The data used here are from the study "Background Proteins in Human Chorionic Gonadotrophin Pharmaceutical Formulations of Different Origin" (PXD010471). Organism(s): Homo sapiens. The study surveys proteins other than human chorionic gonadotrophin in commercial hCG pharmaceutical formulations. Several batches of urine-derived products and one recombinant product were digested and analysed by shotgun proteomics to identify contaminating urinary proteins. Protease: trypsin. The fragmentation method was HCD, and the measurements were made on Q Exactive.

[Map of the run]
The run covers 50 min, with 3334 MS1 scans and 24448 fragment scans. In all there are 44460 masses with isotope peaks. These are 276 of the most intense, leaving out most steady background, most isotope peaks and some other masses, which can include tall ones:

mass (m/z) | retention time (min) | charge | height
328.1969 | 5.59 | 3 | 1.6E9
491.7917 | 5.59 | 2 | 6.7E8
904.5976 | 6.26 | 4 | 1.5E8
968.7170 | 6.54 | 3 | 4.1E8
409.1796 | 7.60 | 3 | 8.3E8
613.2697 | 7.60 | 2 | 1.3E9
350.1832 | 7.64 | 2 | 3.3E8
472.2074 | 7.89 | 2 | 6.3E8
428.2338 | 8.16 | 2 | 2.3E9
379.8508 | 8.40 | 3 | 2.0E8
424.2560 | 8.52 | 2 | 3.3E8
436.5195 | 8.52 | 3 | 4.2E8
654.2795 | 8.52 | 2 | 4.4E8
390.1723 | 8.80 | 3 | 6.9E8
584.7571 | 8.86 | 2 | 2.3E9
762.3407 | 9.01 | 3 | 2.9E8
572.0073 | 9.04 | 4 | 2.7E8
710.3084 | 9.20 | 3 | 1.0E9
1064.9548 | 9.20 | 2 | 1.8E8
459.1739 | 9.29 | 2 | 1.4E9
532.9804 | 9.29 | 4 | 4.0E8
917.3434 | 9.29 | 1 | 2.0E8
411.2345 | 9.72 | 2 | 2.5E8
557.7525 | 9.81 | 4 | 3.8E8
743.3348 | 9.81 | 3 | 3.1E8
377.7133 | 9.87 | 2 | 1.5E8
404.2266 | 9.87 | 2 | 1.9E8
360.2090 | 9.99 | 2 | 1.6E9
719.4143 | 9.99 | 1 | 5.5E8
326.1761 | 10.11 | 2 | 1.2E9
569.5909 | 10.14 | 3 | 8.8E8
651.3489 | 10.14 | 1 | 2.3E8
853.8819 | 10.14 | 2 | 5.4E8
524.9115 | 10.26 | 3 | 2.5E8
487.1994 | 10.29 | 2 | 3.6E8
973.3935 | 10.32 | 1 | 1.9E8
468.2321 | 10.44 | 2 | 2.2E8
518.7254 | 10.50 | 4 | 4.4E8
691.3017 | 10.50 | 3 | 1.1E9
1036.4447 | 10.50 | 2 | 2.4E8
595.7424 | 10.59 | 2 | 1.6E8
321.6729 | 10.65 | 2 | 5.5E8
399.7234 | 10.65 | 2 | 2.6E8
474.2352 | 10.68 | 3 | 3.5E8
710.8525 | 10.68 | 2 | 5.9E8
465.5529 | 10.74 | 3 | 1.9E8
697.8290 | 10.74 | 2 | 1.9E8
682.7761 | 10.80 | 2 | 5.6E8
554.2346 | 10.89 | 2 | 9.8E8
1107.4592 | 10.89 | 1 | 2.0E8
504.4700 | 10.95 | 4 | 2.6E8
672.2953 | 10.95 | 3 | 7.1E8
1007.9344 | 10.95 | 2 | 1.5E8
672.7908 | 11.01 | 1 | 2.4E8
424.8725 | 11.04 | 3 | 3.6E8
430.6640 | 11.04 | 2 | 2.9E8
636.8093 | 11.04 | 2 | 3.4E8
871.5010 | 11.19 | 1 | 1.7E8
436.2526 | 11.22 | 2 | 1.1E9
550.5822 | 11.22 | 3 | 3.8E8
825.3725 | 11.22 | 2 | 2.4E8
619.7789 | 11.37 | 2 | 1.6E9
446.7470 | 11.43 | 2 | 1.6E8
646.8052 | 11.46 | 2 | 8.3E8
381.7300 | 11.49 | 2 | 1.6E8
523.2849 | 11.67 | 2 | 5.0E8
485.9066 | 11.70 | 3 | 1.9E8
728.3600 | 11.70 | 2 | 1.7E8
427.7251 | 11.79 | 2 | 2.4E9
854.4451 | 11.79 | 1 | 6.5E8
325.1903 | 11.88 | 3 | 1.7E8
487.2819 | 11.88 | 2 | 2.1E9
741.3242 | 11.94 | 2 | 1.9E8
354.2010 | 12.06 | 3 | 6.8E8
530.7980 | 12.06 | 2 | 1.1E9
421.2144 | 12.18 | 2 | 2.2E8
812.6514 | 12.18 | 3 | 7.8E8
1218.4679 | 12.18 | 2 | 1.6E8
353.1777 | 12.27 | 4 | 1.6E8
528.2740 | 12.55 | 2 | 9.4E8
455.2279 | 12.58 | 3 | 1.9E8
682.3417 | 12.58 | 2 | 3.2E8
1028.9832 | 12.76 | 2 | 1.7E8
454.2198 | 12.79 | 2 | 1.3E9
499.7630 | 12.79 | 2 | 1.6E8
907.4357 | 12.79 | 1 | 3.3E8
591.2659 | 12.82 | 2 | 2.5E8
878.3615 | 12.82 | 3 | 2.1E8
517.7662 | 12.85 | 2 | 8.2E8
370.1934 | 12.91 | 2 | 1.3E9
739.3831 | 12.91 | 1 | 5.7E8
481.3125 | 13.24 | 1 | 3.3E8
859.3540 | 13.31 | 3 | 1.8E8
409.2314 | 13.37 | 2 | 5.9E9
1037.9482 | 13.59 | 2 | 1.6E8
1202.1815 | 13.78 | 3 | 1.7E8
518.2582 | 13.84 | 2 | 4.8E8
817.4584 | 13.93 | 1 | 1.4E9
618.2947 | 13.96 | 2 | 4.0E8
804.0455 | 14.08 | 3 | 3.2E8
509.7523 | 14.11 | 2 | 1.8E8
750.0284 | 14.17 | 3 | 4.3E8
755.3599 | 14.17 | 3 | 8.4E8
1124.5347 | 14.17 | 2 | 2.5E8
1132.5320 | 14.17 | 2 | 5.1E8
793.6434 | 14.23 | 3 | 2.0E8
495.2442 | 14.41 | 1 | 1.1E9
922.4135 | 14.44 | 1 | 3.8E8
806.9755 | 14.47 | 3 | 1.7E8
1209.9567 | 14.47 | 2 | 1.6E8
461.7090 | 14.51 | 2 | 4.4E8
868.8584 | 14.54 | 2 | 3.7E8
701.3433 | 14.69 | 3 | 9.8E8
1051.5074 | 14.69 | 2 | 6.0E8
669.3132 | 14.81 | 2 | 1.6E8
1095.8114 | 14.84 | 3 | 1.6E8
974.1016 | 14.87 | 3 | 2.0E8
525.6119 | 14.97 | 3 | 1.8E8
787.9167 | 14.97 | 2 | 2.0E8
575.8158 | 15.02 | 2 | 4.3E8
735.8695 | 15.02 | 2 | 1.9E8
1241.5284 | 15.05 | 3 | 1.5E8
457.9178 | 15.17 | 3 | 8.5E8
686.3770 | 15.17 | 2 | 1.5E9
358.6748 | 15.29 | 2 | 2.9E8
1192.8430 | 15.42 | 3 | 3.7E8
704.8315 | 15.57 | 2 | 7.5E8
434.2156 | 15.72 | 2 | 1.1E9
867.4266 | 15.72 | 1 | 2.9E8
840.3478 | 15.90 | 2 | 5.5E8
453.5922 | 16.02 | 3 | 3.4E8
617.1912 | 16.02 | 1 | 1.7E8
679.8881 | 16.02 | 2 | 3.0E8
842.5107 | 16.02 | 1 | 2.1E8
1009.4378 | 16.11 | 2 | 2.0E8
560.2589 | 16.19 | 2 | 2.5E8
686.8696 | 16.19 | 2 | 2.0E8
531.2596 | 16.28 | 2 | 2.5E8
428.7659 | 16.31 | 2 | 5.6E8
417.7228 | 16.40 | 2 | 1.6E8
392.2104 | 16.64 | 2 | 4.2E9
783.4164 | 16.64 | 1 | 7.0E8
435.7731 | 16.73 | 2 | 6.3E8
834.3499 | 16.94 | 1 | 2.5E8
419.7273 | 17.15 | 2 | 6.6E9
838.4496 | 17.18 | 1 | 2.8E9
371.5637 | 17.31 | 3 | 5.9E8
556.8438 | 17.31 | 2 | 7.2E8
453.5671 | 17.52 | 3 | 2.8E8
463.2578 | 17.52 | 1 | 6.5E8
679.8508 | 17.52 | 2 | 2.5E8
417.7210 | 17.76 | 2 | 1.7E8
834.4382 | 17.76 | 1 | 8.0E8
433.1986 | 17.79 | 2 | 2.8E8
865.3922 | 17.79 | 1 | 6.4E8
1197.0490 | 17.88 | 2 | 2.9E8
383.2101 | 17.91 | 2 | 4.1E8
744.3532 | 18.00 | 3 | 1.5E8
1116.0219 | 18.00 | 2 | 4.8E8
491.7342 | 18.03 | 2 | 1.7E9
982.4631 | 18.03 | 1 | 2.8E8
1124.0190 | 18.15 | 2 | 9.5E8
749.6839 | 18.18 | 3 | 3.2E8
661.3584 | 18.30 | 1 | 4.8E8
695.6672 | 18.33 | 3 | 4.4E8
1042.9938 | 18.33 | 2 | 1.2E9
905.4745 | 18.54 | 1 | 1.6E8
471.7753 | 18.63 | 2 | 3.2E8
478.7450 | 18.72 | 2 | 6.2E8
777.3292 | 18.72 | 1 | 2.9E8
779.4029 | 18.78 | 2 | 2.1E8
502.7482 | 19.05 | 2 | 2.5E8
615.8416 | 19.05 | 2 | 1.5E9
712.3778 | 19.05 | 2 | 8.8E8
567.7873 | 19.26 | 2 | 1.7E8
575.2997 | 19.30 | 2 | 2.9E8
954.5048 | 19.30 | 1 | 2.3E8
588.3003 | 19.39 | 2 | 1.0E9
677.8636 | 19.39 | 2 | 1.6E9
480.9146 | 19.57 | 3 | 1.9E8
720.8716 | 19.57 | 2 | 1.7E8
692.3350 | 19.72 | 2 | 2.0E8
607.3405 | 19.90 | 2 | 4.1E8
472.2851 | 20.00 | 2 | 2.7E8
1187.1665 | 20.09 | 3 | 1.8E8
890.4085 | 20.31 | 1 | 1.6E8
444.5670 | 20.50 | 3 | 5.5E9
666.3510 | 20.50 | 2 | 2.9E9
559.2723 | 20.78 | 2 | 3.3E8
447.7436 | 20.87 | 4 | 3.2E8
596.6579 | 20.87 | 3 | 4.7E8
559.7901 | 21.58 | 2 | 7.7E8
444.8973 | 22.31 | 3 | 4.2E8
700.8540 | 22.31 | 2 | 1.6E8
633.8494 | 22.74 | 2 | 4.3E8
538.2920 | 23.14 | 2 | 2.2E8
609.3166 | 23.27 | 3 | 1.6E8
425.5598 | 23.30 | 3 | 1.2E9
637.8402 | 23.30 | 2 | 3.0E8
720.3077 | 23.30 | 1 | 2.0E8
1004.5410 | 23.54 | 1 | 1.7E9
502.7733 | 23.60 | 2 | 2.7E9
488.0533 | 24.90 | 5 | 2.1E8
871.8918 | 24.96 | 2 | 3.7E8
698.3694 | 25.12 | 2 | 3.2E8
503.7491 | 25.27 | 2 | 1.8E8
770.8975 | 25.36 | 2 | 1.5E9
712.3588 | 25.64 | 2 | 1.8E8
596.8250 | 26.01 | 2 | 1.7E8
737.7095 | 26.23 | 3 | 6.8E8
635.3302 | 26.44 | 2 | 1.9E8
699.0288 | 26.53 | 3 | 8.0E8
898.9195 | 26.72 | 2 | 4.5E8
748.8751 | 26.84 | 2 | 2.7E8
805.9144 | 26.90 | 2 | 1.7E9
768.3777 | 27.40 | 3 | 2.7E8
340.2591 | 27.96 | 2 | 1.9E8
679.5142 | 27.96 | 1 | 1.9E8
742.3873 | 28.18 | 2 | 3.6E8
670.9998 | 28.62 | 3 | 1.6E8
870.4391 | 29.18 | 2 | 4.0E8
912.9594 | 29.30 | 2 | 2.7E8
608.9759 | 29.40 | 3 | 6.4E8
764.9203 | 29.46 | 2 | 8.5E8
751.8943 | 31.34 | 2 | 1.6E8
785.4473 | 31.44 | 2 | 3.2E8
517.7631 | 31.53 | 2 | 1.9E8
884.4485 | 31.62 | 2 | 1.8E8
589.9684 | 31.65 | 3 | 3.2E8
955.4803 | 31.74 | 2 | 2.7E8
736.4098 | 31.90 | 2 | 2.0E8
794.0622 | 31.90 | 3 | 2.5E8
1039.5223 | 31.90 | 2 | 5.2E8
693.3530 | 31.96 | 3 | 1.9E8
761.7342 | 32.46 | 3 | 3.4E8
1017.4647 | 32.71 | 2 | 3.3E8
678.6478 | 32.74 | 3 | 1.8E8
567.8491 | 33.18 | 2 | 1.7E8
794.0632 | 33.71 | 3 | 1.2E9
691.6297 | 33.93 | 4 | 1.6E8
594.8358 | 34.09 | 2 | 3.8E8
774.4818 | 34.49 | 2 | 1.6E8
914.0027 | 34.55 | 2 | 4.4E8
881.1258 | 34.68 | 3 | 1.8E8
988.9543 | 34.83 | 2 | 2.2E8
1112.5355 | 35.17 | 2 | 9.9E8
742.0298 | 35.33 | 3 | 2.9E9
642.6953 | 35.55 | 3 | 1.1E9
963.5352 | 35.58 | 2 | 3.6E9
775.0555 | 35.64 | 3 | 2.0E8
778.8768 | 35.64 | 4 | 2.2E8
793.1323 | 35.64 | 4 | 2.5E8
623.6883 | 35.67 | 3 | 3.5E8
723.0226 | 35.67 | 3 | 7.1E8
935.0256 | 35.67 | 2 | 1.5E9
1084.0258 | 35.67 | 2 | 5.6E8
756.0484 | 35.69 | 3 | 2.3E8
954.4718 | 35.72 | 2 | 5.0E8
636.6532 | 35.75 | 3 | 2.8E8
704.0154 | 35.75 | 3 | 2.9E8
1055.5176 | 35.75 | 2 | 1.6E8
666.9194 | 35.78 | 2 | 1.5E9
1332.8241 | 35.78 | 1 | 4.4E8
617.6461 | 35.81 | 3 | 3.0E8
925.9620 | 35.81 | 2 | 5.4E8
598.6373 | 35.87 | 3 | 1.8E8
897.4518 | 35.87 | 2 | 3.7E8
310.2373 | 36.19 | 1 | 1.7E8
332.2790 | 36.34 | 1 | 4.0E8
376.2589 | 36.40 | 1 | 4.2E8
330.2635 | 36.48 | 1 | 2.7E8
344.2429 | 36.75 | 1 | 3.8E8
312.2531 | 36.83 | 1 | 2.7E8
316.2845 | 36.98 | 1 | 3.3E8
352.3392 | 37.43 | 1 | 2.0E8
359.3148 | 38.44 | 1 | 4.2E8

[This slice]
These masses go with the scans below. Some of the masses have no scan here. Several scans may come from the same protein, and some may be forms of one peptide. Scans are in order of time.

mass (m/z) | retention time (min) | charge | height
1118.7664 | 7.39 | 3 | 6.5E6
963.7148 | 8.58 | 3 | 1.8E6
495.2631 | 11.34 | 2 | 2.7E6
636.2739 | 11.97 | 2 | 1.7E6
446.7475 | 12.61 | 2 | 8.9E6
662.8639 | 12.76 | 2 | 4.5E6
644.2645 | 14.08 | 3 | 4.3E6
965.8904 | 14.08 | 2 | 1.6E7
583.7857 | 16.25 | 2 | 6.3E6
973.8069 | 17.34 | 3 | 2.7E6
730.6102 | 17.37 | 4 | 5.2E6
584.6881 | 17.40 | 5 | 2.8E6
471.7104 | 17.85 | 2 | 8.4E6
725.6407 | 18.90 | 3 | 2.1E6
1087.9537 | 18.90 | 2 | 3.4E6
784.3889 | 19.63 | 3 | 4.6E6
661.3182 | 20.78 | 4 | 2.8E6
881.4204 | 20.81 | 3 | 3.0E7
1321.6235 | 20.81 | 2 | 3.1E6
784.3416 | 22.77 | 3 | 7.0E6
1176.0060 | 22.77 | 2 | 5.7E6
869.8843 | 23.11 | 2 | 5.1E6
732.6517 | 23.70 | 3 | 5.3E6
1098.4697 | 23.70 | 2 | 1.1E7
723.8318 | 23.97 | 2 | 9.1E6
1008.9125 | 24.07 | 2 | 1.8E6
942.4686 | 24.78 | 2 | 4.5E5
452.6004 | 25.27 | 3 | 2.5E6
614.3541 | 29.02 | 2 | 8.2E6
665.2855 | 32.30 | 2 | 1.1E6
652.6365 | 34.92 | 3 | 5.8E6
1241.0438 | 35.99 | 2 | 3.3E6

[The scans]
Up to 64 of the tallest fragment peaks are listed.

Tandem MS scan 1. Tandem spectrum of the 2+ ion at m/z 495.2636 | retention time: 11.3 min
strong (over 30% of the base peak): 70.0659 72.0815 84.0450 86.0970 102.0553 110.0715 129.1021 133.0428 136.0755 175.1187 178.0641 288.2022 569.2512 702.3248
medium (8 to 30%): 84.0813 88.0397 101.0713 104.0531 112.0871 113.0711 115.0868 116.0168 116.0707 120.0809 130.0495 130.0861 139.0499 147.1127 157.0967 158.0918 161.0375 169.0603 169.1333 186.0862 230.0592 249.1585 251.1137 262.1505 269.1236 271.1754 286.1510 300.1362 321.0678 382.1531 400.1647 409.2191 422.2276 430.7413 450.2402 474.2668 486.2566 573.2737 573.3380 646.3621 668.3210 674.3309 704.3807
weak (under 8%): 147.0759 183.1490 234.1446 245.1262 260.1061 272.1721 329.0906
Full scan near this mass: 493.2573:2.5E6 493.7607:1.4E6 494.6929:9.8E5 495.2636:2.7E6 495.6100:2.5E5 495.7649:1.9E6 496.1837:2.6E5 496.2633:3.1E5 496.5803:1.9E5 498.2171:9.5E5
Peak assignments:
- 72.0815: imm(V)
- 84.0450: imm(E-18)
- 86.0970: imm(L/I)
- 102.0553: a1
- 104.0531: imm(M)
- 112.0871: imm(R-17)
- 129.1021: internal VG-28
- 157.0967: internal VG
- 158.0918: y1-17
- 175.1187: y1
- 269.1236: b2-17
- 271.1754: y2-17
- 286.1510: b2
- 288.2022: y2
- 400.1647: b3-17
- 422.2276: y7-17^2
- 430.7413: y7^2
- 474.2668: y4
- 486.2566: prec-18^2
- 573.2737: b5
- 573.3380: y5
- 674.3309: a6
- 702.3248: b6
- 704.3807: y6
Possible sequences:
- ERMVGELR (99%)
From: Cystatin-M (CST6, Q15828)

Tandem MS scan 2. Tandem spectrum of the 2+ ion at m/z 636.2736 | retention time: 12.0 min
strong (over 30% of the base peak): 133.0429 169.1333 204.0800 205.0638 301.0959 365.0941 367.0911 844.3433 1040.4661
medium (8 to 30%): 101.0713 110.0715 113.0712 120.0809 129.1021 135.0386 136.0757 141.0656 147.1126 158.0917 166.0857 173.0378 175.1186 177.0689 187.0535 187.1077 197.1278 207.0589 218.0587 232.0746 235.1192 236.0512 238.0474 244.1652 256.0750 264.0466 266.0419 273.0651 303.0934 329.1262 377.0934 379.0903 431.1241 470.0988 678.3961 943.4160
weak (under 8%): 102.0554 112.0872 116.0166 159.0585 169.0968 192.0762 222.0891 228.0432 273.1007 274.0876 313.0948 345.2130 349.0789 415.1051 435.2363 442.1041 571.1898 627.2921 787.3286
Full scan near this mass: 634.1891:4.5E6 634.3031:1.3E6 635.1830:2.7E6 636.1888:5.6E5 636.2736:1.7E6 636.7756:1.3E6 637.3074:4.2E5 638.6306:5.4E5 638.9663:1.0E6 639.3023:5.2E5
Peak assignments:
- 112.0872: imm(R-17)
- 133.0429: a1
- 136.0757: imm(Y)
- 158.0917: y1-17
- 175.1186: y1
- 204.0800: a2
- 232.0746: b2
- 329.1262: b3
- 627.2921: y5
- 787.3286: y6
- 844.3433: y7
- 943.4160: y8
- 1040.4661: y9
Possible sequences:
- C[Carbamidomethyl]APVGC[Carbamidomethyl]SMYAR (99%)
From: Pro-epidermal growth factor (EGF, P01133)

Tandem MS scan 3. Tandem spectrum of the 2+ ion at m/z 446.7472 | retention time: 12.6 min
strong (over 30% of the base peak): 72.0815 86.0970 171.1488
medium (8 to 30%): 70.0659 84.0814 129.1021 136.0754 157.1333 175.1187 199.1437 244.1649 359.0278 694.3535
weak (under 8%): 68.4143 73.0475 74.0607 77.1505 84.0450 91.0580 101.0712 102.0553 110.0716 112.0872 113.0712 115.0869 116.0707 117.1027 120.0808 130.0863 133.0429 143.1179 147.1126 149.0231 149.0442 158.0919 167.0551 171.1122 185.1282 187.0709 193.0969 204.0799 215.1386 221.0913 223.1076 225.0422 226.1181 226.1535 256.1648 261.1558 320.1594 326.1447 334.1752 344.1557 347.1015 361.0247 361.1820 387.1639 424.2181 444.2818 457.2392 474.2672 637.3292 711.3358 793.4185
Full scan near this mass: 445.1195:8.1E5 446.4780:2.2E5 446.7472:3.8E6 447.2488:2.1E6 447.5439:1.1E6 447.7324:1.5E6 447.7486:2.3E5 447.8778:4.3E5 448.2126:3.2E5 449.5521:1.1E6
Peak assignments:
- 72.0815: imm(V)
- 84.0450: imm(E-18)
- 86.0970: imm(L/I)
- 102.0553: imm(E)
- 112.0872: imm(R-17)
- 136.0754: imm(Y)
- 143.1179: internal IG-28
- 158.0919: y1-17
- 171.1122: internal IG
- 171.1488: a2
- 175.1187: y1
- 187.0709: internal GE
- 193.0969: internal GY-28
- 199.1437: b2
- 221.0913: internal GY
- 256.1648: b3
- 320.1594: internal VGY
- 334.1752: internal GYI
- 344.1557: y3-17
- 361.1820: y3
- 457.2392: y4-17
- 474.2672: y4
- 637.3292: y5
- 694.3535: y6
- 793.4185: y7
Possible sequences:
- VVGYIGER (99%)
From: Pro-epidermal growth factor (EGF, P01133)

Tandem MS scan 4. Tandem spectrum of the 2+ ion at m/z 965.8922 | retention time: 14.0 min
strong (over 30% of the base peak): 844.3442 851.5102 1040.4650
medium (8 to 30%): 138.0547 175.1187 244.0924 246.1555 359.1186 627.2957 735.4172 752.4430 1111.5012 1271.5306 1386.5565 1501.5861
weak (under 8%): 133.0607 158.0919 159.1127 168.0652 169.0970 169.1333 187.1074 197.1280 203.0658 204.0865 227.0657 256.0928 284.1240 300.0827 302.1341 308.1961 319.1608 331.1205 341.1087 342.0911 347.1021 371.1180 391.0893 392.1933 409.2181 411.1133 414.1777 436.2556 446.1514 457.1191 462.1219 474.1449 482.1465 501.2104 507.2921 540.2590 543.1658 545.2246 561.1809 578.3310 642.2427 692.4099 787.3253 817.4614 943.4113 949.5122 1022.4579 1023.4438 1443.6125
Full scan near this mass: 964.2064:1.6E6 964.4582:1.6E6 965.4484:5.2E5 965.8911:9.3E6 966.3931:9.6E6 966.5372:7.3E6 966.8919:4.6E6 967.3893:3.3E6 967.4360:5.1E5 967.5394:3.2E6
Compared with scan 2, this peptide measures about 659.24 Da heavier. Recurring here: scan 2's y1, y5, y6, y7, y8 and y9.
Peak assignments:
- 158.0919: y1-17
- 159.1127: a2
- 169.0970: b2-18
- 169.1333: internal PV-28
- 175.1187: y1
- 187.1074: b2
- 197.1280: internal PV
- 203.0658: internal SD
- 244.0924: internal DQ
- 246.1555: y2
- 284.1240: b3-18
- 302.1341: b3
- 347.1021: internal DC[Carbamidomethyl]A
- 359.1186: internal DQD
- 391.0893: internal DDC[Carbamidomethyl]
- 392.1933: y3-17
- 409.2181: y3
- 414.1777: internal PVGC[Carbamidomethyl]
- 446.1514: internal SDQD
- 474.1449: internal DQDD
- 501.2104: internal PVGC[Carbamidomethyl]S
- 540.2590: y4
- 545.2246: b5
- 627.2957: y5
- 787.3253: y6
- 844.3442: y7
- 943.4113: y8
- 1022.4579: y9-18
- 1023.4438: y9-17
- 1040.4650: y9
- 1111.5012: y10
- 1271.5306: y11
- 1386.5565: y12
- 1501.5861: y13
Possible sequences:
- VSDQDDC[Carbamidomethyl]APVGC[Carbamidomethyl]SMYAR (99%)
From: Pro-epidermal growth factor (EGF, P01133)

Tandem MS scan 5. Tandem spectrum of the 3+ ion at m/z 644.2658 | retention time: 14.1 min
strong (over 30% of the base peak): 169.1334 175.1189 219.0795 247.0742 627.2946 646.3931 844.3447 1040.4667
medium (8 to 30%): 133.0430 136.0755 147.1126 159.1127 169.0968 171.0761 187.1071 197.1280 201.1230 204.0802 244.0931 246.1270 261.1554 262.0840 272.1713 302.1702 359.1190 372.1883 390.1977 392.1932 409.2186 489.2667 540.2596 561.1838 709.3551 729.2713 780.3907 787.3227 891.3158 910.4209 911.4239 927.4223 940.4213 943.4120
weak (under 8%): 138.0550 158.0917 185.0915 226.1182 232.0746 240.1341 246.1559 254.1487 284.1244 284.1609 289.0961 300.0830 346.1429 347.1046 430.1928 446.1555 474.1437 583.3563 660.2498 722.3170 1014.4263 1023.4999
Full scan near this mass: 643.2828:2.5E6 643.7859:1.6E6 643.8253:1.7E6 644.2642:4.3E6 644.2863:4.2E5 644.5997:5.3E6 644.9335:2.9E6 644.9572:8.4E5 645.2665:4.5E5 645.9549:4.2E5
The same neutral mass as scan 4, in a different charge state and at about the same time. Shared peaks include that scan's y2, y3, y4, y5, y6, y7, y8 and y9.
Peak assignments:
- 133.0430: imm(C(cam))
- 136.0755: imm(Y)
- 158.0917: y1-17
- 159.1127: a2
- 169.0968: b2-18
- 175.1189: y1
- 187.1071: b2
- 246.1559: y2
- 254.1487: internal PVG
- 284.1244: b3-18
- 347.1046: internal DC[Carbamidomethyl]A
- 359.1190: internal DQD
- 392.1932: y3-17
- 409.2186: y3
- 430.1928: b4
- 474.1437: internal DQDD
- 540.2596: y4
- 627.2946: y5
- 660.2498: b6
- 787.3227: y6
- 844.3447: y7
- 891.3158: b8
- 943.4120: y8
- 1040.4667: y9
Possible sequences:
- VSDQDDC[Carbamidomethyl]APVGC[Carbamidomethyl]SMYAR (99%)
From: Pro-epidermal growth factor (EGF, P01133)

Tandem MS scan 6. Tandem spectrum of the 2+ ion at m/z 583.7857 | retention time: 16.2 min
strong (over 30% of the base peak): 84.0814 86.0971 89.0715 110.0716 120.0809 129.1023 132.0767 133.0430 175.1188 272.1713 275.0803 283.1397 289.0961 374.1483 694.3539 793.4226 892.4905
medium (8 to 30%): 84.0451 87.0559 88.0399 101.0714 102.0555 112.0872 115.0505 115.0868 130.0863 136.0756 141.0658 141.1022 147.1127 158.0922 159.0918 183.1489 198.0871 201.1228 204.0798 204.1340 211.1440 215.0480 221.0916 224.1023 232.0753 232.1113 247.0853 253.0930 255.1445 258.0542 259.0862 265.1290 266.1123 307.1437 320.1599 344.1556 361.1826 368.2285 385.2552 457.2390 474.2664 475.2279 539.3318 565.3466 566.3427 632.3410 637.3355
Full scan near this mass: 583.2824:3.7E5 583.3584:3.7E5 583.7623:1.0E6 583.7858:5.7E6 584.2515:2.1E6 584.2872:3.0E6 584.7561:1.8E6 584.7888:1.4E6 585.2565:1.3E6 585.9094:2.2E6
Relative to scan 3, this peptide measures about 274.08 Da heavier. Shared peaks include that scan's y1, y3, y4, y5, y6 and y7.
Peak assignments:
- 84.0451: imm(E-18)
- 86.0971: imm(L/I)
- 87.0559: a1
- 102.0555: imm(E)
- 112.0872: imm(R-17)
- 133.0430: imm(C(cam))
- 136.0756: imm(Y)
- 158.0922: y1-17
- 175.1188: y1
- 247.0853: a2
- 258.0542: b2-17
- 275.0803: b2
- 320.1599: internal VGY
- 344.1556: y3-17
- 361.1826: y3
- 374.1483: b3
- 457.2390: y4-17
- 474.2664: y4
- 637.3355: y5
- 694.3539: y6
- 793.4226: y7
- 892.4905: y8
Possible sequences:
- NC[Carbamidomethyl]VVGYIGER (99%)
From: Pro-epidermal growth factor (EGF, P01133)

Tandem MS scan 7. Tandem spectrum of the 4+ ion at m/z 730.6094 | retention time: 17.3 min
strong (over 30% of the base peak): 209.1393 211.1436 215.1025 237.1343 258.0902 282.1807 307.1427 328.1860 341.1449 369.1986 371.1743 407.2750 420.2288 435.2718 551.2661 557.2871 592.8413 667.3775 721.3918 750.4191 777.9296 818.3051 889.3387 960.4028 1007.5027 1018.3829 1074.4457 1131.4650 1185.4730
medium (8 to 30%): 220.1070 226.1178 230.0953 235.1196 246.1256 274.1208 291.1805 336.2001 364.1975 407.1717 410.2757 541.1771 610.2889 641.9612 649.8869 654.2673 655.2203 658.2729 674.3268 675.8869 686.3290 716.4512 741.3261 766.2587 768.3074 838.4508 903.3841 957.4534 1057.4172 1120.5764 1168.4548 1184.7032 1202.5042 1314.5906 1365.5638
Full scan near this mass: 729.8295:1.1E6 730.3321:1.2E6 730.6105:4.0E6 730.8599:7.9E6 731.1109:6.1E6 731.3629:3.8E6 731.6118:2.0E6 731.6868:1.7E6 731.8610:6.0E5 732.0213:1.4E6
Peak assignments:
- 226.1178: internal PGA
- 282.1807: b8^3
- 307.1427: y2
- 336.2001: internal VVH
- 341.1449: internal PGAD
- 371.1743: internal PC[Carbamidomethyl]L
- 407.2750: a4
- 410.2757: internal PLAK
- 420.2288: y3
- 435.2718: b4
- 557.2871: y4
- 592.8413: b12^2
- 686.3290: y5
- 716.4512: b7
- 721.3918: b14^2
- 777.9296: b15^2
- 903.3841: y7
- 960.4028: y8
- 1057.4172: y9-17
- 1074.4457: y9
- 1185.4730: y10-17
- 1202.5042: y10
- 1365.5638: y11
Possible sequences:
- VVVHPLAKPGADPC[Carbamidomethyl]LYQNGGC[Carbamidomethyl]EHIC[Carbamidomethyl]K (99%)
From: Pro-epidermal growth factor (EGF, P01133)

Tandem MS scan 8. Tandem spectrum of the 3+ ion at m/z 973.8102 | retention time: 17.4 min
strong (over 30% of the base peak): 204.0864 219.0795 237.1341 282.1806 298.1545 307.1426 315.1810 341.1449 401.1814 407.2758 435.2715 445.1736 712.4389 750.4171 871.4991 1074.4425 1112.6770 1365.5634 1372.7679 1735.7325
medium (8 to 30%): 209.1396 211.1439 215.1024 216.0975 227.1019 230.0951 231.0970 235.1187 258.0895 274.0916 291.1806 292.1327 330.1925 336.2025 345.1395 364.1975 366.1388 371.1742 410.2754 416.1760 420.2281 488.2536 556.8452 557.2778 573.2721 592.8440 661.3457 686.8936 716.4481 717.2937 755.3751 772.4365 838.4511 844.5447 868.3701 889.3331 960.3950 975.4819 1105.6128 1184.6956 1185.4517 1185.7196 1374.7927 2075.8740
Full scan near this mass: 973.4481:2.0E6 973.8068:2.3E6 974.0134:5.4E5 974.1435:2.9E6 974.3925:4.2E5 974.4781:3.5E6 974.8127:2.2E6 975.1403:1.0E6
The same neutral mass as scan 7, at another charge and at about the same time. Recurring here: scan 7's b7, b12^2, y2, y3, y4, y8, y9 and y11.
Peak assignments:
- 282.1806: internal PLA
- 307.1426: y2
- 336.2025: internal VVH
- 341.1449: internal PGAD
- 371.1742: internal PC[Carbamidomethyl]L
- 407.2758: a4
- 410.2754: internal PLAK
- 420.2281: y3
- 435.2715: b4
- 557.2778: y4
- 592.8440: b12^2
- 716.4481: b7
- 844.5447: b8
- 868.3701: y14^2
- 960.3950: y8
- 1074.4425: y9
- 1184.6956: b12
- 1365.5634: y11
- 1735.7325: y14
- 2075.8740: y18
Possible sequences:
- VVVHPLAKPGADPC[Carbamidomethyl]LYQNGGC[Carbamidomethyl]EHIC[Carbamidomethyl]K (90%)
From: Pro-epidermal growth factor (EGF, P01133)

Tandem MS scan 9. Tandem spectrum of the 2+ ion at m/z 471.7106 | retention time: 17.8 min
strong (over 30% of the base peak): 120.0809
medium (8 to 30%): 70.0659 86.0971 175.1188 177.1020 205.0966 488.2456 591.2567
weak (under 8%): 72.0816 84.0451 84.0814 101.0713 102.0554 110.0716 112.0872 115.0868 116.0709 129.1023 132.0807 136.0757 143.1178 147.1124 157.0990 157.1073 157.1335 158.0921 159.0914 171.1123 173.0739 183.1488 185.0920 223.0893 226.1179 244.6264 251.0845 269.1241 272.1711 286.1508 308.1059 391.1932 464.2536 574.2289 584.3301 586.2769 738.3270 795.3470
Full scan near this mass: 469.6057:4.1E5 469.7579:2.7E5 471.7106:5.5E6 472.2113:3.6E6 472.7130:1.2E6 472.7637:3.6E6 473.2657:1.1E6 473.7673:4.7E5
Peak assignments:
- 70.0659: imm(P)
- 84.0451: imm(E-18)
- 102.0554: imm(E)
- 112.0872: imm(R-17)
- 120.0809: imm(F)
- 157.1073: y1-18
- 158.0921: y1-17
- 175.1188: y1
- 177.1020: a2
- 185.0920: internal PS
- 205.0966: b2
- 223.0893: internal FC-28
- 244.6264: y4^2
- 251.0845: internal FC
- 286.1508: y2-18
- 308.1059: internal GFC
- 391.1932: y3
- 488.2456: y4
- 574.2289: y5-17
- 591.2567: y5
- 738.3270: y6
- 795.3470: y7
Possible sequences:
- FGFCPSER (99%)
From: Matrix metalloproteinase-9 (MMP9, P14780)

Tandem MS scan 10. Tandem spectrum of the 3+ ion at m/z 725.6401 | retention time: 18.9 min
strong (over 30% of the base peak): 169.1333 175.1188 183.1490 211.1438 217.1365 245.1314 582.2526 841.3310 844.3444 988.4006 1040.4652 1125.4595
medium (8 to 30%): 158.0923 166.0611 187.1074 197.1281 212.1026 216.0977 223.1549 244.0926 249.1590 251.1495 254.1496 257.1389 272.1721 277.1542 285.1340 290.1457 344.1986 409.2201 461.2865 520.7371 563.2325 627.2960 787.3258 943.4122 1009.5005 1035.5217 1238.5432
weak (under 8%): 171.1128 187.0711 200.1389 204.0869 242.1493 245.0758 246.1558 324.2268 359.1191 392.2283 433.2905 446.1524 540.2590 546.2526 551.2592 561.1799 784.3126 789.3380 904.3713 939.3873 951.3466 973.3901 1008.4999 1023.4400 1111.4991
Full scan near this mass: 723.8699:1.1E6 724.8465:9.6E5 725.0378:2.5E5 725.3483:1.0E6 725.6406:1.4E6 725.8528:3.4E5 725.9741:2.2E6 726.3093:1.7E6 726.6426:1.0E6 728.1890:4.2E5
Compared with scan 5, this peptide measures about 244.12 Da heavier. The peaks in common include scan 5's y2, y3, y4, y5, y6, y7, y8 and y9. Shifted by that mass: scan 5's b6 to 904.3713 (b8 here).
Peak assignments:
- 158.0923: y1-17
- 175.1188: y1
- 217.1365: a2
- 245.1314: b2
- 246.1558: y2
- 254.1496: internal PVG
- 344.1986: b3
- 359.1191: internal DQD
- 409.2201: y3
- 446.1524: internal SDQD
- 520.7371: y9^2
- 540.2590: y4
- 546.2526: b5
- 627.2960: y5
- 787.3258: y6
- 789.3380: b7
- 844.3444: y7
- 904.3713: b8
- 943.4122: y8
- 1023.4400: y9-17
- 1040.4652: y9
- 1111.4991: y10
Possible sequences:
- IMVSDQDDC[Carbamidomethyl]APVGC[Carbamidomethyl]SMYAR (99%)
From: Pro-epidermal growth factor (EGF, P01133)

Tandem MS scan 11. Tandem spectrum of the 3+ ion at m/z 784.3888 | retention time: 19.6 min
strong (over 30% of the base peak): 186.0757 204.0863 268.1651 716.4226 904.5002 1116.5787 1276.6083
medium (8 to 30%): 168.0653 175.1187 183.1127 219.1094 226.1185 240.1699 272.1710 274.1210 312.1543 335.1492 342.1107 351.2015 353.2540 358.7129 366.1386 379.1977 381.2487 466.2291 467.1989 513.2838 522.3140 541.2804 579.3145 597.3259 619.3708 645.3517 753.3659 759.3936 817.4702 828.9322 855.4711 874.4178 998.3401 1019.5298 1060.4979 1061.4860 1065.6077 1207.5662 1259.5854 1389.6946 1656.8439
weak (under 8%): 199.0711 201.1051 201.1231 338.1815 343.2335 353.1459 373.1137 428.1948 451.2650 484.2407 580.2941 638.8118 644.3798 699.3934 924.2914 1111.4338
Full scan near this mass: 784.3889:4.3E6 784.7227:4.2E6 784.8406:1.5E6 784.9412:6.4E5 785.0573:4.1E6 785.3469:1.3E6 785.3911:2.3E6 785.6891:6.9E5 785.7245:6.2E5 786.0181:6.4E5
Peak assignments: none
Possible sequences: not identified

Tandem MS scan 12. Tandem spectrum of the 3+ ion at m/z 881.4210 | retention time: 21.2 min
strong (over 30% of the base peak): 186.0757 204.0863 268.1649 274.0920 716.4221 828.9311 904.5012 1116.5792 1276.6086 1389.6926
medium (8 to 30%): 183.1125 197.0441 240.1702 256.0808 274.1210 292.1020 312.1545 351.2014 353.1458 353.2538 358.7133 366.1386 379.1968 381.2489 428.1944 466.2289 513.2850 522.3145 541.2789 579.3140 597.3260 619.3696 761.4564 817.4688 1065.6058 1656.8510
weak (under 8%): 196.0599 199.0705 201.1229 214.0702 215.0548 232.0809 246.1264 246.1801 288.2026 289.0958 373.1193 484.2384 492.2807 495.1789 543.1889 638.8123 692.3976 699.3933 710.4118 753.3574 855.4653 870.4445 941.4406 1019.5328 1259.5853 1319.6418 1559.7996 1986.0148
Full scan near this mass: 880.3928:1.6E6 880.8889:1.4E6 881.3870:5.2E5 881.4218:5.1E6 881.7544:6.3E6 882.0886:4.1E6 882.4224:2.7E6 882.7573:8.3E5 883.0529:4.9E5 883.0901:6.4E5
Peak assignments:
- 183.1125: b2-18
- 186.0757: HexNAc-H2O
- 201.1229: b2
- 204.0863: HexNAc
- 246.1264: internal IC[Carbamidomethyl]-28
- 268.1649: internal PGL
- 274.0920: NeuAc-H2O
- 274.1210: internal IC[Carbamidomethyl]
- 288.2026: y2
- 292.1020: NeuAc
- 312.1545: b3-18
- 358.7133: y6^2
- 366.1386: HexHexNAc
- 373.1193: internal C[Carbamidomethyl]PD
- 381.2489: internal PGLI
- 466.2289: b5-18
- 484.2384: b5
- 522.3145: y4
- 541.2789: internal PGLIC[Carbamidomethyl]
- 579.3140: b6-18
- 597.3260: b6
- 619.3696: y5
- 638.8123: y11^2
- 692.3976: b7-18
- 699.3933: y6-17
- 710.4118: b7
- 716.4221: y6
- 817.4688: y7
- 828.9311: y15^2
- 870.4445: b8
- 904.5012: y8
- 1019.5328: y9
- 1116.5792: y10
- 1259.5853: y11-17
- 1276.6086: y11
- 1389.6926: y12
- 1559.7996: y14
- 1656.8510: y15
- 1986.0148: Y0
Possible sequences:
- LSEPGLIC[Carbamidomethyl]PDSTPPPHLR with O-linked sugar of composition HexNAc1Hex1NeuAc1 (+656.228 Da); the site is not settled (90%)
From: Pro-epidermal growth factor (EGF, P01133)

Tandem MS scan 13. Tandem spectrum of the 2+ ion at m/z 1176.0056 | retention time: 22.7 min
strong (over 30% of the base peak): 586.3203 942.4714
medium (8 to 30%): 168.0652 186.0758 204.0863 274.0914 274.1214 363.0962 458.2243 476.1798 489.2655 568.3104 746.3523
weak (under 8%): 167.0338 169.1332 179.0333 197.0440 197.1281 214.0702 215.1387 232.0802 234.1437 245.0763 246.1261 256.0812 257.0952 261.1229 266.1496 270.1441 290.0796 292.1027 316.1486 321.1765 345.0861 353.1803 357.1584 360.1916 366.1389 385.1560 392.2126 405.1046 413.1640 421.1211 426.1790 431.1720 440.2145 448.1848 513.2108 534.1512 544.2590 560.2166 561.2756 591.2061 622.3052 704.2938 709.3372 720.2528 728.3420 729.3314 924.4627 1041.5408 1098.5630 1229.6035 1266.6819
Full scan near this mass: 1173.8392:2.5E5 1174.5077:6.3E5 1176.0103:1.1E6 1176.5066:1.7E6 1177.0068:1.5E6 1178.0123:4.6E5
Peak assignments:
- 169.1332: internal VP-28
- 197.1281: internal VP
- 234.1437: y2
- 245.0763: internal DE
- 246.1261: a2
- 266.1496: internal PPA
- 274.1214: b2
- 290.0796: internal EC[Carbamidomethyl]
- 316.1486: internal SDI
- 321.1765: y3
- 345.0861: internal C[Carbamidomethyl]SD-18
- 353.1803: internal PPAS
- 357.1584: internal PVC[Carbamidomethyl]
- 363.0962: internal C[Carbamidomethyl]SD
- 392.2126: y4
- 405.1046: internal DEC[Carbamidomethyl]
- 421.1211: internal C[Carbamidomethyl]EM
- 426.1790: internal C[Carbamidomethyl]PPA
- 440.2145: internal PPASS
- 448.1848: a4
- 476.1798: b4
- 489.2655: y5
- 534.1512: internal DEC[Carbamidomethyl]E
- 568.3104: y6-18
- 586.3203: y6
- 622.3052: internal PVC[Carbamidomethyl]PPA
- 704.2938: b6
- 728.3420: y7-18
- 729.3314: y7-17
- 746.3523: y7
- 924.4627: y9-18
- 942.4714: y9
- 1041.5408: y10
- 1098.5630: y11
- 1229.6035: y12
Possible sequences:
- LC[Carbamidomethyl]SDIDEC[Carbamidomethyl]EMGVPVC[Carbamidomethyl]PPASSK (99%)
From: Pro-epidermal growth factor (EGF, P01133)

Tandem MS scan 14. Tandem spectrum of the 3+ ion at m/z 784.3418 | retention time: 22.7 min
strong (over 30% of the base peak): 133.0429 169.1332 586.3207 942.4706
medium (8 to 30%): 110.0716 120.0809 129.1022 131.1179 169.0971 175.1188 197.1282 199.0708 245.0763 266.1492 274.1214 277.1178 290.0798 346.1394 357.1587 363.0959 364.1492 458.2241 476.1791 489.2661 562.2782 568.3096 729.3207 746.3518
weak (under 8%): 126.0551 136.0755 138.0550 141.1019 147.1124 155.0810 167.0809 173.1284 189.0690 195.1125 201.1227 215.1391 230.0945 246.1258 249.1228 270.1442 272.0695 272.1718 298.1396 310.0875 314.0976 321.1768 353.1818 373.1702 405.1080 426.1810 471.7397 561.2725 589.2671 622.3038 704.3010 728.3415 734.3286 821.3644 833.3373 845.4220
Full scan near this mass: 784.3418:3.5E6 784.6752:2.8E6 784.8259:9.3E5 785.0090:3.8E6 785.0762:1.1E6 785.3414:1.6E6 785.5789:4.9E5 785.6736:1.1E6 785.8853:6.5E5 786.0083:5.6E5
The same neutral mass as scan 13, at another charge and at about the same time. Shared peaks include that scan's b2, b4, b6, y3, y5, y6, y7 and y9.
Peak assignments:
- 129.1022: y1-18
- 133.0429: imm(C(cam))
- 147.1124: y1
- 246.1258: a2
- 266.1492: internal PPA
- 274.1214: b2
- 321.1768: y3
- 353.1818: internal PPAS
- 357.1587: internal PVC[Carbamidomethyl]
- 363.0959: internal C[Carbamidomethyl]SD
- 405.1080: internal DEC[Carbamidomethyl]
- 426.1810: internal C[Carbamidomethyl]PPA
- 471.7397: y9^2
- 476.1791: b4
- 489.2661: y5
- 561.2725: a5
- 568.3096: y6-18
- 586.3207: y6
- 589.2671: b5
- 622.3038: internal PVC[Carbamidomethyl]PPA
- 704.3010: b6
- 728.3415: y7-18
- 729.3207: y7-17
- 746.3518: y7
- 833.3373: b7
- 845.4220: y8
- 942.4706: y9
Possible sequences:
- LC[Carbamidomethyl]SDIDEC[Carbamidomethyl]EMGVPVC[Carbamidomethyl]PPASSK (99%)
From: Pro-epidermal growth factor (EGF, P01133)

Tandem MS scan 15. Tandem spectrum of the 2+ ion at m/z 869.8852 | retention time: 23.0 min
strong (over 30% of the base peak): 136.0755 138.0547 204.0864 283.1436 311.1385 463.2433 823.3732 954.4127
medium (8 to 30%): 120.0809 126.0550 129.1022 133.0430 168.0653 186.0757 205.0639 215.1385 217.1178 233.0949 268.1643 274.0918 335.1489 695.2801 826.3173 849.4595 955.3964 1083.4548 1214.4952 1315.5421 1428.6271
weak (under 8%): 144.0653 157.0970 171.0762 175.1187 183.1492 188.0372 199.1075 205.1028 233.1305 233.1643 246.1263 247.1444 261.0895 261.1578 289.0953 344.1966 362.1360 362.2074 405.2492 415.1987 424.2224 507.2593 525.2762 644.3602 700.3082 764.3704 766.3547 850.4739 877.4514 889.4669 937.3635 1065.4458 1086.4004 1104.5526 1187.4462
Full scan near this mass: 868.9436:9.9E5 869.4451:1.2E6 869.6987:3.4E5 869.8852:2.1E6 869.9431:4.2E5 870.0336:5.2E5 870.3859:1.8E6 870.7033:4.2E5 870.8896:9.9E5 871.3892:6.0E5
Peak assignments:
- 120.0809: imm(F)
- 129.1022: y1-18
- 133.0430: imm(C(cam))
- 136.0755: imm(Y)
- 215.1385: internal LT
- 233.0949: internal TM
- 233.1643: internal FL-28
- 261.0895: internal ME
- 261.1578: internal FL
- 283.1436: a2
- 311.1385: b2
- 344.1966: internal FLT-18
- 362.1360: internal TME
- 362.2074: internal FLT
- 424.2224: b3
- 463.2433: y3
- 507.2593: b4-18
- 766.3547: y6
- 823.3732: y7
- 954.4127: y8
- 955.3964: b8-18
- 1065.4458: y9-18
- 1083.4548: y9
- 1214.4952: y10
- 1315.5421: y11
- 1428.6271: y12
Possible sequences:
- YFLTMEMGSTDC[Carbamidomethyl]RK (99%)
From: Cystatin-M (CST6, Q15828)

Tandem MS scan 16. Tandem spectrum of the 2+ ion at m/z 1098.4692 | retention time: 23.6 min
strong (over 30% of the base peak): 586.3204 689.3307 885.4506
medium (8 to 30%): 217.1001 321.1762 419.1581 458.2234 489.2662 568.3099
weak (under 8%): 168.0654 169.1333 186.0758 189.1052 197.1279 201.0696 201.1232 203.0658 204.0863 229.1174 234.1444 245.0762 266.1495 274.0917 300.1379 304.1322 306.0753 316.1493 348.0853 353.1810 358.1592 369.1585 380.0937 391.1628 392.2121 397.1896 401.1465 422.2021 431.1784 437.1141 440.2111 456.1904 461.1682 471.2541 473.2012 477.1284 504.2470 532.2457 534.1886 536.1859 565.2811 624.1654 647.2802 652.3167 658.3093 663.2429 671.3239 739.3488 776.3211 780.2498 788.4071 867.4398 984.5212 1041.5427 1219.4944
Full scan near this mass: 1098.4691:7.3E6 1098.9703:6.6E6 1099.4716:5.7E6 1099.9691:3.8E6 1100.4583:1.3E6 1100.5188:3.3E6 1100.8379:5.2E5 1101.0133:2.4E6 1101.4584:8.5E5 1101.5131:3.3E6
Compared with scan 13, the neutral mass is about 155.07 Da lighter. Shared peaks include scan 13's y2, y3, y4, y5 and y6.
Peak assignments:
- 169.1333: internal VP-28
- 189.1052: a2
- 197.1279: internal VP
- 201.0696: internal CP
- 201.1232: internal DI-28
- 203.0658: internal SD
- 217.1001: b2
- 229.1174: internal DI
- 234.1444: y2
- 245.0762: internal DE
- 266.1495: internal PPA
- 300.1379: internal PVC
- 304.1322: b3
- 306.0753: internal CSD
- 316.1493: internal SDI
- 321.1762: y3
- 348.0853: internal DEC
- 353.1810: internal PPAS
- 358.1592: internal IDE
- 369.1585: internal CPPA
- 380.0937: internal CEM[Oxidation]
- 391.1628: a4
- 392.2121: y4
- 397.1896: internal PVCP
- 401.1465: b4-18
- 419.1581: b4
- 431.1784: internal SDID
- 437.1141: internal CEM[Oxidation]G
- 440.2111: internal PPASS
- 461.1682: internal IDEC
- 471.2541: y5-18
- 477.1284: internal DECE
- 489.2662: y5
- 504.2470: a5
- 532.2457: b5
- 565.2811: internal PVCPPA
- 568.3099: y6-18
- 586.3204: y6
- 647.2802: b6
- 671.3239: y7-18
- 689.3307: y7
- 776.3211: b7
- 788.4071: y8
- 867.4398: y9-18
- 885.4506: y9
- 984.5212: y10
- 1041.5427: y11
Possible sequences:
- LCSDIDECEM[Oxidation]GVPVCPPASSK (99%)
From: Pro-epidermal growth factor (EGF, P01133)

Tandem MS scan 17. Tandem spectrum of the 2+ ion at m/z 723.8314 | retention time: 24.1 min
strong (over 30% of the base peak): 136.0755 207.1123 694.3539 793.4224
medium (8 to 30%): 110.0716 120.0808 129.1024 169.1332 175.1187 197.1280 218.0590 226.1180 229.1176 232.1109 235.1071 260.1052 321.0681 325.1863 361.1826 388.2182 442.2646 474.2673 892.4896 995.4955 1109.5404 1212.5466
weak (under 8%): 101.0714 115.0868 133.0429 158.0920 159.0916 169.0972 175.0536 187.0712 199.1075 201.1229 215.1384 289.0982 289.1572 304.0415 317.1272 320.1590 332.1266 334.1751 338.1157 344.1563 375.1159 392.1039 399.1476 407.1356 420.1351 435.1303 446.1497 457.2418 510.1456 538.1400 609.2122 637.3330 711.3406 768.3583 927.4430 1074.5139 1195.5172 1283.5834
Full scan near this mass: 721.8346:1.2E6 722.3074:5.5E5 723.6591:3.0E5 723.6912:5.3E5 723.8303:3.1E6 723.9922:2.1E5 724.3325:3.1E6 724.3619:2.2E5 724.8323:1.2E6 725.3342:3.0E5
Against scan 6, the neutral mass is about 280.09 Da heavier. Recurring here: scan 6's y1, y3, y4, y5, y6, y7 and y8.
Peak assignments:
- 136.0755: imm(Y)
- 158.0920: y1-17
- 175.0536: internal AC
- 175.1187: y1
- 187.0712: internal GE
- 207.1123: a2
- 218.0590: internal CN
- 235.1071: b2
- 289.0982: internal ACN
- 317.1272: internal NCV
- 320.1590: internal VGY
- 321.0681: internal CNC
- 334.1751: internal GYI
- 338.1157: b3
- 344.1563: y3-17
- 361.1826: y3
- 392.1039: internal ACNC
- 420.1351: internal CNCV
- 435.1303: b4-17
- 457.2418: y4-17
- 474.2673: y4
- 538.1400: b5-17
- 637.3330: y5
- 694.3539: y6
- 793.4224: y7
- 892.4896: y8
- 995.4955: y9
- 1109.5404: y10
- 1195.5172: y11-17
- 1212.5466: y11
- 1283.5834: y12
Possible sequences:
- YACNCVVGYIGER (99%)
From: Pro-epidermal growth factor (EGF, P01133)

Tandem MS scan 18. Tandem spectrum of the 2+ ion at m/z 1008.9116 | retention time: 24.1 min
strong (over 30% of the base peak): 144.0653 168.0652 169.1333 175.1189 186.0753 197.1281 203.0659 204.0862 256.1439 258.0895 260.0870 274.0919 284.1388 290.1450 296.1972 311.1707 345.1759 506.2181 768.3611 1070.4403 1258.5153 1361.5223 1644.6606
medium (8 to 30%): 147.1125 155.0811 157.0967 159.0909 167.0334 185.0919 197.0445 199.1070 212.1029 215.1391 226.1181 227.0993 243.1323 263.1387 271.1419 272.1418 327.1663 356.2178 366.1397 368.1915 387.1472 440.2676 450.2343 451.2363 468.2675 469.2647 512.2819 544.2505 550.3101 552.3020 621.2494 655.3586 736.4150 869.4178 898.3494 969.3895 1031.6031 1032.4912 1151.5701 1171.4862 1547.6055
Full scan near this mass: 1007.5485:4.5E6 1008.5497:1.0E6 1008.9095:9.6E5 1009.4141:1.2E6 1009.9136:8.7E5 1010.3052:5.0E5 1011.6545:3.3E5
Peak assignments:
- 159.0909: imm(W)
- 175.1189: y1
- 203.0659: b2
- 260.0870: b3
- 290.1450: y2
- 387.1472: internal PWC
- 506.2181: y4
- 621.2494: y5
- 898.3494: y7
- 969.3895: y8
- 1070.4403: y9
- 1171.4862: y10
- 1258.5153: y11
- 1361.5223: y12
- 1547.6055: y13
- 1644.6606: y14
Possible sequences:
- SDGLPWCSTTANYDTDDR (99%)
From: Matrix metalloproteinase-9 (MMP9, P14780)

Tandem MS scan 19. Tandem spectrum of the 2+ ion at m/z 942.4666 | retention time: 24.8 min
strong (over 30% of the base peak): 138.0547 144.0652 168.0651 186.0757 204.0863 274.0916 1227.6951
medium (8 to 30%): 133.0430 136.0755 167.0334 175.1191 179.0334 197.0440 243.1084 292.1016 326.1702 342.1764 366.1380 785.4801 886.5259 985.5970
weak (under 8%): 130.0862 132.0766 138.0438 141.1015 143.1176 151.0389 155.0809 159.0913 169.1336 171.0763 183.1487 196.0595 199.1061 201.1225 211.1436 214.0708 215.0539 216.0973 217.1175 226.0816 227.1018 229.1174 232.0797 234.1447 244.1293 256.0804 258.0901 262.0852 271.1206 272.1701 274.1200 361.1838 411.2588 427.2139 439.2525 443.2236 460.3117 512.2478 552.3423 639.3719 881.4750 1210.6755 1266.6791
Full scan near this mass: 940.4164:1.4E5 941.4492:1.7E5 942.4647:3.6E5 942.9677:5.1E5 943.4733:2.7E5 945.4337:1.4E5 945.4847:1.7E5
Peak assignments:
- 130.0862: y1-17
- 138.0547: HexNAc fragment
- 144.0652: HexNAc fragment
- 168.0651: HexNAc-2H2O
- 183.1487: internal PL-28
- 186.0757: HexNAc-H2O
- 199.1061: internal TP
- 201.1225: internal VT
- 204.0863: HexNAc
- 211.1436: internal PL
- 217.1175: y2-17
- 226.0816: b2-17
- 229.1174: internal LD
- 234.1447: y2
- 243.1084: b2
- 274.0916: NeuAc-H2O
- 292.1016: NeuAc
- 326.1702: internal PLD
- 342.1764: b3
- 366.1380: HexHexNAc
- 411.2588: internal VTPL
- 439.2525: internal PLDI
- 443.2236: b4
- 460.3117: y4
- 552.3423: internal PLDIL
- 639.3719: internal PLDILS
- 785.4801: y7
- 881.4750: b8
- 886.5259: y8
- 985.5970: y9
- 1227.6951: Y0
Possible sequences:
- NQVTPLDILSK plus O-linked sugar of composition HexNAc1Hex1NeuAc1 (+656.228 Da), site not determined (90%)
From: Pro-epidermal growth factor (EGF, P01133)

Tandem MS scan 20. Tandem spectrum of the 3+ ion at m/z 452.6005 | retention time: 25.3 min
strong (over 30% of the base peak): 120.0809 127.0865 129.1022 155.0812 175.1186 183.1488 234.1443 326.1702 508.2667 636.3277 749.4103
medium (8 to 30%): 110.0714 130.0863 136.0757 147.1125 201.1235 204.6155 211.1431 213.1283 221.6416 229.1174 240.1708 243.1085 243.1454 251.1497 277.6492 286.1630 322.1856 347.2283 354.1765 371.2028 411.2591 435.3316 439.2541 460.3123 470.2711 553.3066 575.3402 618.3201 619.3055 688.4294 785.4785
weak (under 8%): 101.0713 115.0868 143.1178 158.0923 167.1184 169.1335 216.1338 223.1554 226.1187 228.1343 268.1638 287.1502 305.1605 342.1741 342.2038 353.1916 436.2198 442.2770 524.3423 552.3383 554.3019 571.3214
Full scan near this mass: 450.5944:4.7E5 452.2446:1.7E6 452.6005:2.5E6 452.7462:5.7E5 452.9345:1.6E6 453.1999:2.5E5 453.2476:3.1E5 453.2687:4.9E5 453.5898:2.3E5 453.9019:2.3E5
Peak assignments:
- 101.0713: imm(Q)
- 129.1022: y1-18
- 130.0863: y1-17
- 147.1125: y1
- 216.1338: y2-18
- 226.1187: b2-17
- 234.1443: y2
- 243.1454: b2
- 277.6492: b5-17^2
- 286.1630: b5^2
- 326.1702: internal PLD
- 342.1741: internal NQV
- 342.2038: internal LDI
- 347.2283: y3
- 353.1916: b3-18
- 354.1765: b3-17
- 371.2028: b3
- 411.2591: internal VTPL
- 439.2541: internal PLDI
- 442.2770: a4
- 460.3123: y4
- 470.2711: b4
- 552.3383: internal PLDIL
- 553.3066: b5-18
- 571.3214: b5
- 575.3402: y5
- 688.4294: y6
- 785.4785: y7
Possible sequences:
- KNQVTPLDILSK (99%)
From: Pro-epidermal growth factor (EGF, P01133)

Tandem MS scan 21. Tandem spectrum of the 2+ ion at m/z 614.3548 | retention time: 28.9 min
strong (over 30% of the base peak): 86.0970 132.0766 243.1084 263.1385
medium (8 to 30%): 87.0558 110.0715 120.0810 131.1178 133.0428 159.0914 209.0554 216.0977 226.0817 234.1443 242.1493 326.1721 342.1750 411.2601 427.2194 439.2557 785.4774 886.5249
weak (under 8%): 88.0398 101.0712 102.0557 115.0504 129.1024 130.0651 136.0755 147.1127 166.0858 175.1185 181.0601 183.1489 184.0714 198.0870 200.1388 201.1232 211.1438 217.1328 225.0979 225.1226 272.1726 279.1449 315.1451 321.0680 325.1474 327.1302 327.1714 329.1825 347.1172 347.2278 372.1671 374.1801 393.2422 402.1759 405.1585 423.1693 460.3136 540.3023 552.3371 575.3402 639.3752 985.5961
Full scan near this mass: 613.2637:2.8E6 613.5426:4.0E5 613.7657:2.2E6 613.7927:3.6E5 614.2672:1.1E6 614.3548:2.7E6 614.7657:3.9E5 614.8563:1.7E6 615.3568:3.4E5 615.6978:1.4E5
Compared with scan 20, the neutral mass is about 128.08 Da lighter. Shared peaks include that scan's y1, y2, y3, y4, y5 and y7.
Peak assignments:
- 86.0970: imm(L/I)
- 87.0558: a1
- 88.0398: imm(D)
- 101.0712: imm(Q)
- 129.1024: y1-18
- 147.1127: y1
- 225.0979: b2-18
- 226.0817: b2-17
- 234.1443: y2
- 243.1084: b2
- 325.1474: b3-17
- 326.1721: internal PLD
- 329.1825: internal QVT
- 342.1750: b3
- 347.2278: y3
- 393.2422: y7^2
- 411.2601: internal VTPL
- 427.2194: internal TPLD
- 439.2557: internal PLDI
- 460.3136: y4
- 552.3371: internal PLDIL
- 575.3402: y5
- 639.3752: internal PLDILS
- 785.4774: y7
- 886.5249: y8
- 985.5961: y9
Possible sequences:
- NQVTPLDILSK (99%)
From: Pro-epidermal growth factor (EGF, P01133)

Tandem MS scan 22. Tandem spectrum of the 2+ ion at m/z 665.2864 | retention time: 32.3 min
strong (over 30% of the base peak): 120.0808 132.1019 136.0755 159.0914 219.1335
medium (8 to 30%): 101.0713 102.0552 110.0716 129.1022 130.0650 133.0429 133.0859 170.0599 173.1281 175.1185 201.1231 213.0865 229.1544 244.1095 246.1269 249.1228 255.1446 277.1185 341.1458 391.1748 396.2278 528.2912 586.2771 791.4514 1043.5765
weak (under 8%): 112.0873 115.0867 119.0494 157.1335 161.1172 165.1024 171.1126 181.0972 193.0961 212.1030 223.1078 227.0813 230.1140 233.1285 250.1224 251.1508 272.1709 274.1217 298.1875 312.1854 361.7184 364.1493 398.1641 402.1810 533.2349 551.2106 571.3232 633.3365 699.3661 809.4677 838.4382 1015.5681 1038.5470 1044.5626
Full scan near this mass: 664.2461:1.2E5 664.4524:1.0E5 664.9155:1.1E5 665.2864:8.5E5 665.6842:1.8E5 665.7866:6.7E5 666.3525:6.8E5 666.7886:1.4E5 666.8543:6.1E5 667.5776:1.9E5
Peak assignments:
- 101.0713: imm(Q)
- 120.0808: imm(F)
- 132.1019: y1
- 133.0429: imm(C(cam))
- 136.0755: imm(Y)
- 159.0914: imm(W)
- 201.1231: y2-18
- 219.1335: y2
- 244.1095: b2
- 341.1458: internal PDQ
- 391.1748: b3
- 398.1641: internal PDQG
- 551.2106: b4
Possible sequences:
- WGFC[Carbamidomethyl]PDQGYSL (99%)
From: Matrix metalloproteinase-9 (MMP9, P14780) (or a close relative)

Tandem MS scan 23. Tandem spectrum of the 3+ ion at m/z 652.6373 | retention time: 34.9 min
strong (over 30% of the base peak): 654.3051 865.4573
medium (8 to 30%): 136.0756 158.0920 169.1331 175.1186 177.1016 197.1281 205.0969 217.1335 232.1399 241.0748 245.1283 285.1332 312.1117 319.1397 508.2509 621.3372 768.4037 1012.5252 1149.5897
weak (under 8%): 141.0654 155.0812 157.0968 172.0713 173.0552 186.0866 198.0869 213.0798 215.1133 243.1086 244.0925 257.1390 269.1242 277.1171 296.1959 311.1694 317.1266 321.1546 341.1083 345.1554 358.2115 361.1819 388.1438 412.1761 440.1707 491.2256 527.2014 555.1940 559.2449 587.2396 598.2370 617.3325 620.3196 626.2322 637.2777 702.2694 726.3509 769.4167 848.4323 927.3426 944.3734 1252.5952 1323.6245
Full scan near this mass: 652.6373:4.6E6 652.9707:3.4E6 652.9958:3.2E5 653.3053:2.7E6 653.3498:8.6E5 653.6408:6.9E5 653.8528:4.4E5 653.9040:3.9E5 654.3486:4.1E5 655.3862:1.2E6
Peak assignments:
- 158.0920: y1-17
- 172.0713: internal GN
- 173.0552: internal DG
- 175.1186: y1
- 177.1016: a2
- 186.0866: internal NA
- 205.0969: b2
- 213.0798: internal CH-28
- 215.1133: y2-17
- 217.1335: internal FP-28
- 232.1399: y2
- 241.0748: internal CH
- 243.1086: internal GNA
- 244.0925: internal ADG
- 245.1283: internal FP
- 257.1390: internal HF-28
- 277.1171: internal FE
- 285.1332: internal HF
- 311.1694: y5^2
- 312.1117: internal ACH
- 319.1397: b3
- 358.2115: internal PFI
- 361.1819: y3
- 388.1438: internal CHF
- 491.2256: y4-17
- 508.2509: y4
- 621.3372: y5
- 726.3509: y13^2
- 768.4037: y6
- 848.4323: y7-17
- 865.4573: y7
- 927.3426: b10-17
- 944.3734: b10
- 1012.5252: y8
- 1149.5897: y9
- 1252.5952: y10
- 1323.6245: y11
Possible sequences:
- FGNADGAACHFPFIFEGR (99%)
From: Matrix metalloproteinase-9 (MMP9, P14780)

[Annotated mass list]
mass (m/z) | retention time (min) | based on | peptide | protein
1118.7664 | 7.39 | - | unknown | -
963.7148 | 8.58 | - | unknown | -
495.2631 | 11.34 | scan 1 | ERMVGELR | CST6
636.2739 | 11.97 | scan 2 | C[Carbamidomethyl]APVGC[Carbamidomethyl]SMYAR | EGF
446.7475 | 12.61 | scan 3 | VVGYIGER | EGF
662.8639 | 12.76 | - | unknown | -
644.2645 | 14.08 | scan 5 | VSDQDDC[Carbamidomethyl]APVGC[Carbamidomethyl]SMYAR | EGF
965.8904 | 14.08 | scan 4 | VSDQDDC[Carbamidomethyl]APVGC[Carbamidomethyl]SMYAR | EGF
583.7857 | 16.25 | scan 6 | NC[Carbamidomethyl]VVGYIGER | EGF
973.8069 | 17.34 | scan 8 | VVVHPLAKPGADPC[Carbamidomethyl]LYQNGGC[Carbamidomethyl]EHIC[Carbamidomethyl]K | EGF
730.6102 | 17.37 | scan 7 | VVVHPLAKPGADPC[Carbamidomethyl]LYQNGGC[Carbamidomethyl]EHIC[Carbamidomethyl]K | EGF
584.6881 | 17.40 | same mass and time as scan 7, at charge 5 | VVVHPLAKPGADPC[Carbamidomethyl]LYQNGGC[Carbamidomethyl]EHIC[Carbamidomethyl]K | EGF
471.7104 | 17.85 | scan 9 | FGFCPSER | MMP9
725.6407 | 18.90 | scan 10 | IMVSDQDDC[Carbamidomethyl]APVGC[Carbamidomethyl]SMYAR | EGF
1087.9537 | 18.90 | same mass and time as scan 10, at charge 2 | IMVSDQDDC[Carbamidomethyl]APVGC[Carbamidomethyl]SMYAR | EGF
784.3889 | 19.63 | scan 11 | unknown | -
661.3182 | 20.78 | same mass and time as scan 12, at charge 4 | LSEPGLIC[Carbamidomethyl]PDSTPPPHLR and O-linked sugar of composition HexNAc1Hex1NeuAc1 (+656.228 Da), position not fixed by the fragments | EGF
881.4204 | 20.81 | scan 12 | LSEPGLIC[Carbamidomethyl]PDSTPPPHLR with O-linked sugar of composition HexNAc1Hex1NeuAc1 (+656.228 Da) (unlocalised) | EGF
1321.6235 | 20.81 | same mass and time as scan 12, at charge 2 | LSEPGLIC[Carbamidomethyl]PDSTPPPHLR and O-linked sugar of composition HexNAc1Hex1NeuAc1 (+656.228 Da), position not fixed by the fragments | EGF
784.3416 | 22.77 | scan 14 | LC[Carbamidomethyl]SDIDEC[Carbamidomethyl]EMGVPVC[Carbamidomethyl]PPASSK | EGF
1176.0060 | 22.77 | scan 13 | LC[Carbamidomethyl]SDIDEC[Carbamidomethyl]EMGVPVC[Carbamidomethyl]PPASSK | EGF
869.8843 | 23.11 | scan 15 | YFLTMEMGSTDC[Carbamidomethyl]RK | CST6
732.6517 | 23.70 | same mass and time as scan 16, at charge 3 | LCSDIDECEM[Oxidation]GVPVCPPASSK | EGF
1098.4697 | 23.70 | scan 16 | LCSDIDECEM[Oxidation]GVPVCPPASSK | EGF
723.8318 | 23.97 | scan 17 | YACNCVVGYIGER | EGF
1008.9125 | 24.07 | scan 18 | SDGLPWCSTTANYDTDDR | MMP9
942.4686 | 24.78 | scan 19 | NQVTPLDILSK and O-linked sugar of composition HexNAc1Hex1NeuAc1 (+656.228 Da), position not fixed by the fragments | EGF
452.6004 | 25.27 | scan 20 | KNQVTPLDILSK | EGF
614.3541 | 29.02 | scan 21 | NQVTPLDILSK | EGF
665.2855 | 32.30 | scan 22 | WGFC[Carbamidomethyl]PDQGYSL | MMP9 (or a close relative)
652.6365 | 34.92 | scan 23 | FGNADGAACHFPFIFEGR | MMP9
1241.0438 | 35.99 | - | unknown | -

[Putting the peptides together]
- Scans 1 and 15: 2 peptides of Cystatin-M (CST6, Q15828). These scans cover residues 32-39 and 87-100 of its 149 residues.
- Scans 2, 3, 4, 5, 6, 7, 8, 10, 12, 13, 14, 16, 17, 19, 20 and 21: 11 peptides of Pro-epidermal growth factor (EGF, P01133). These scans cover residues 732-757, 797-808, 827-845, 867-887, 944-961 and 999-1011 of its 1207 residues.
- Scans 9, 18, 22 and 23: 4 peptides of Matrix metalloproteinase-9 (MMP9, P14780). These scans cover residues 222-239, 250-275 and 385-395 of its 707 residues. 1 of the peptides could also come from a close relative.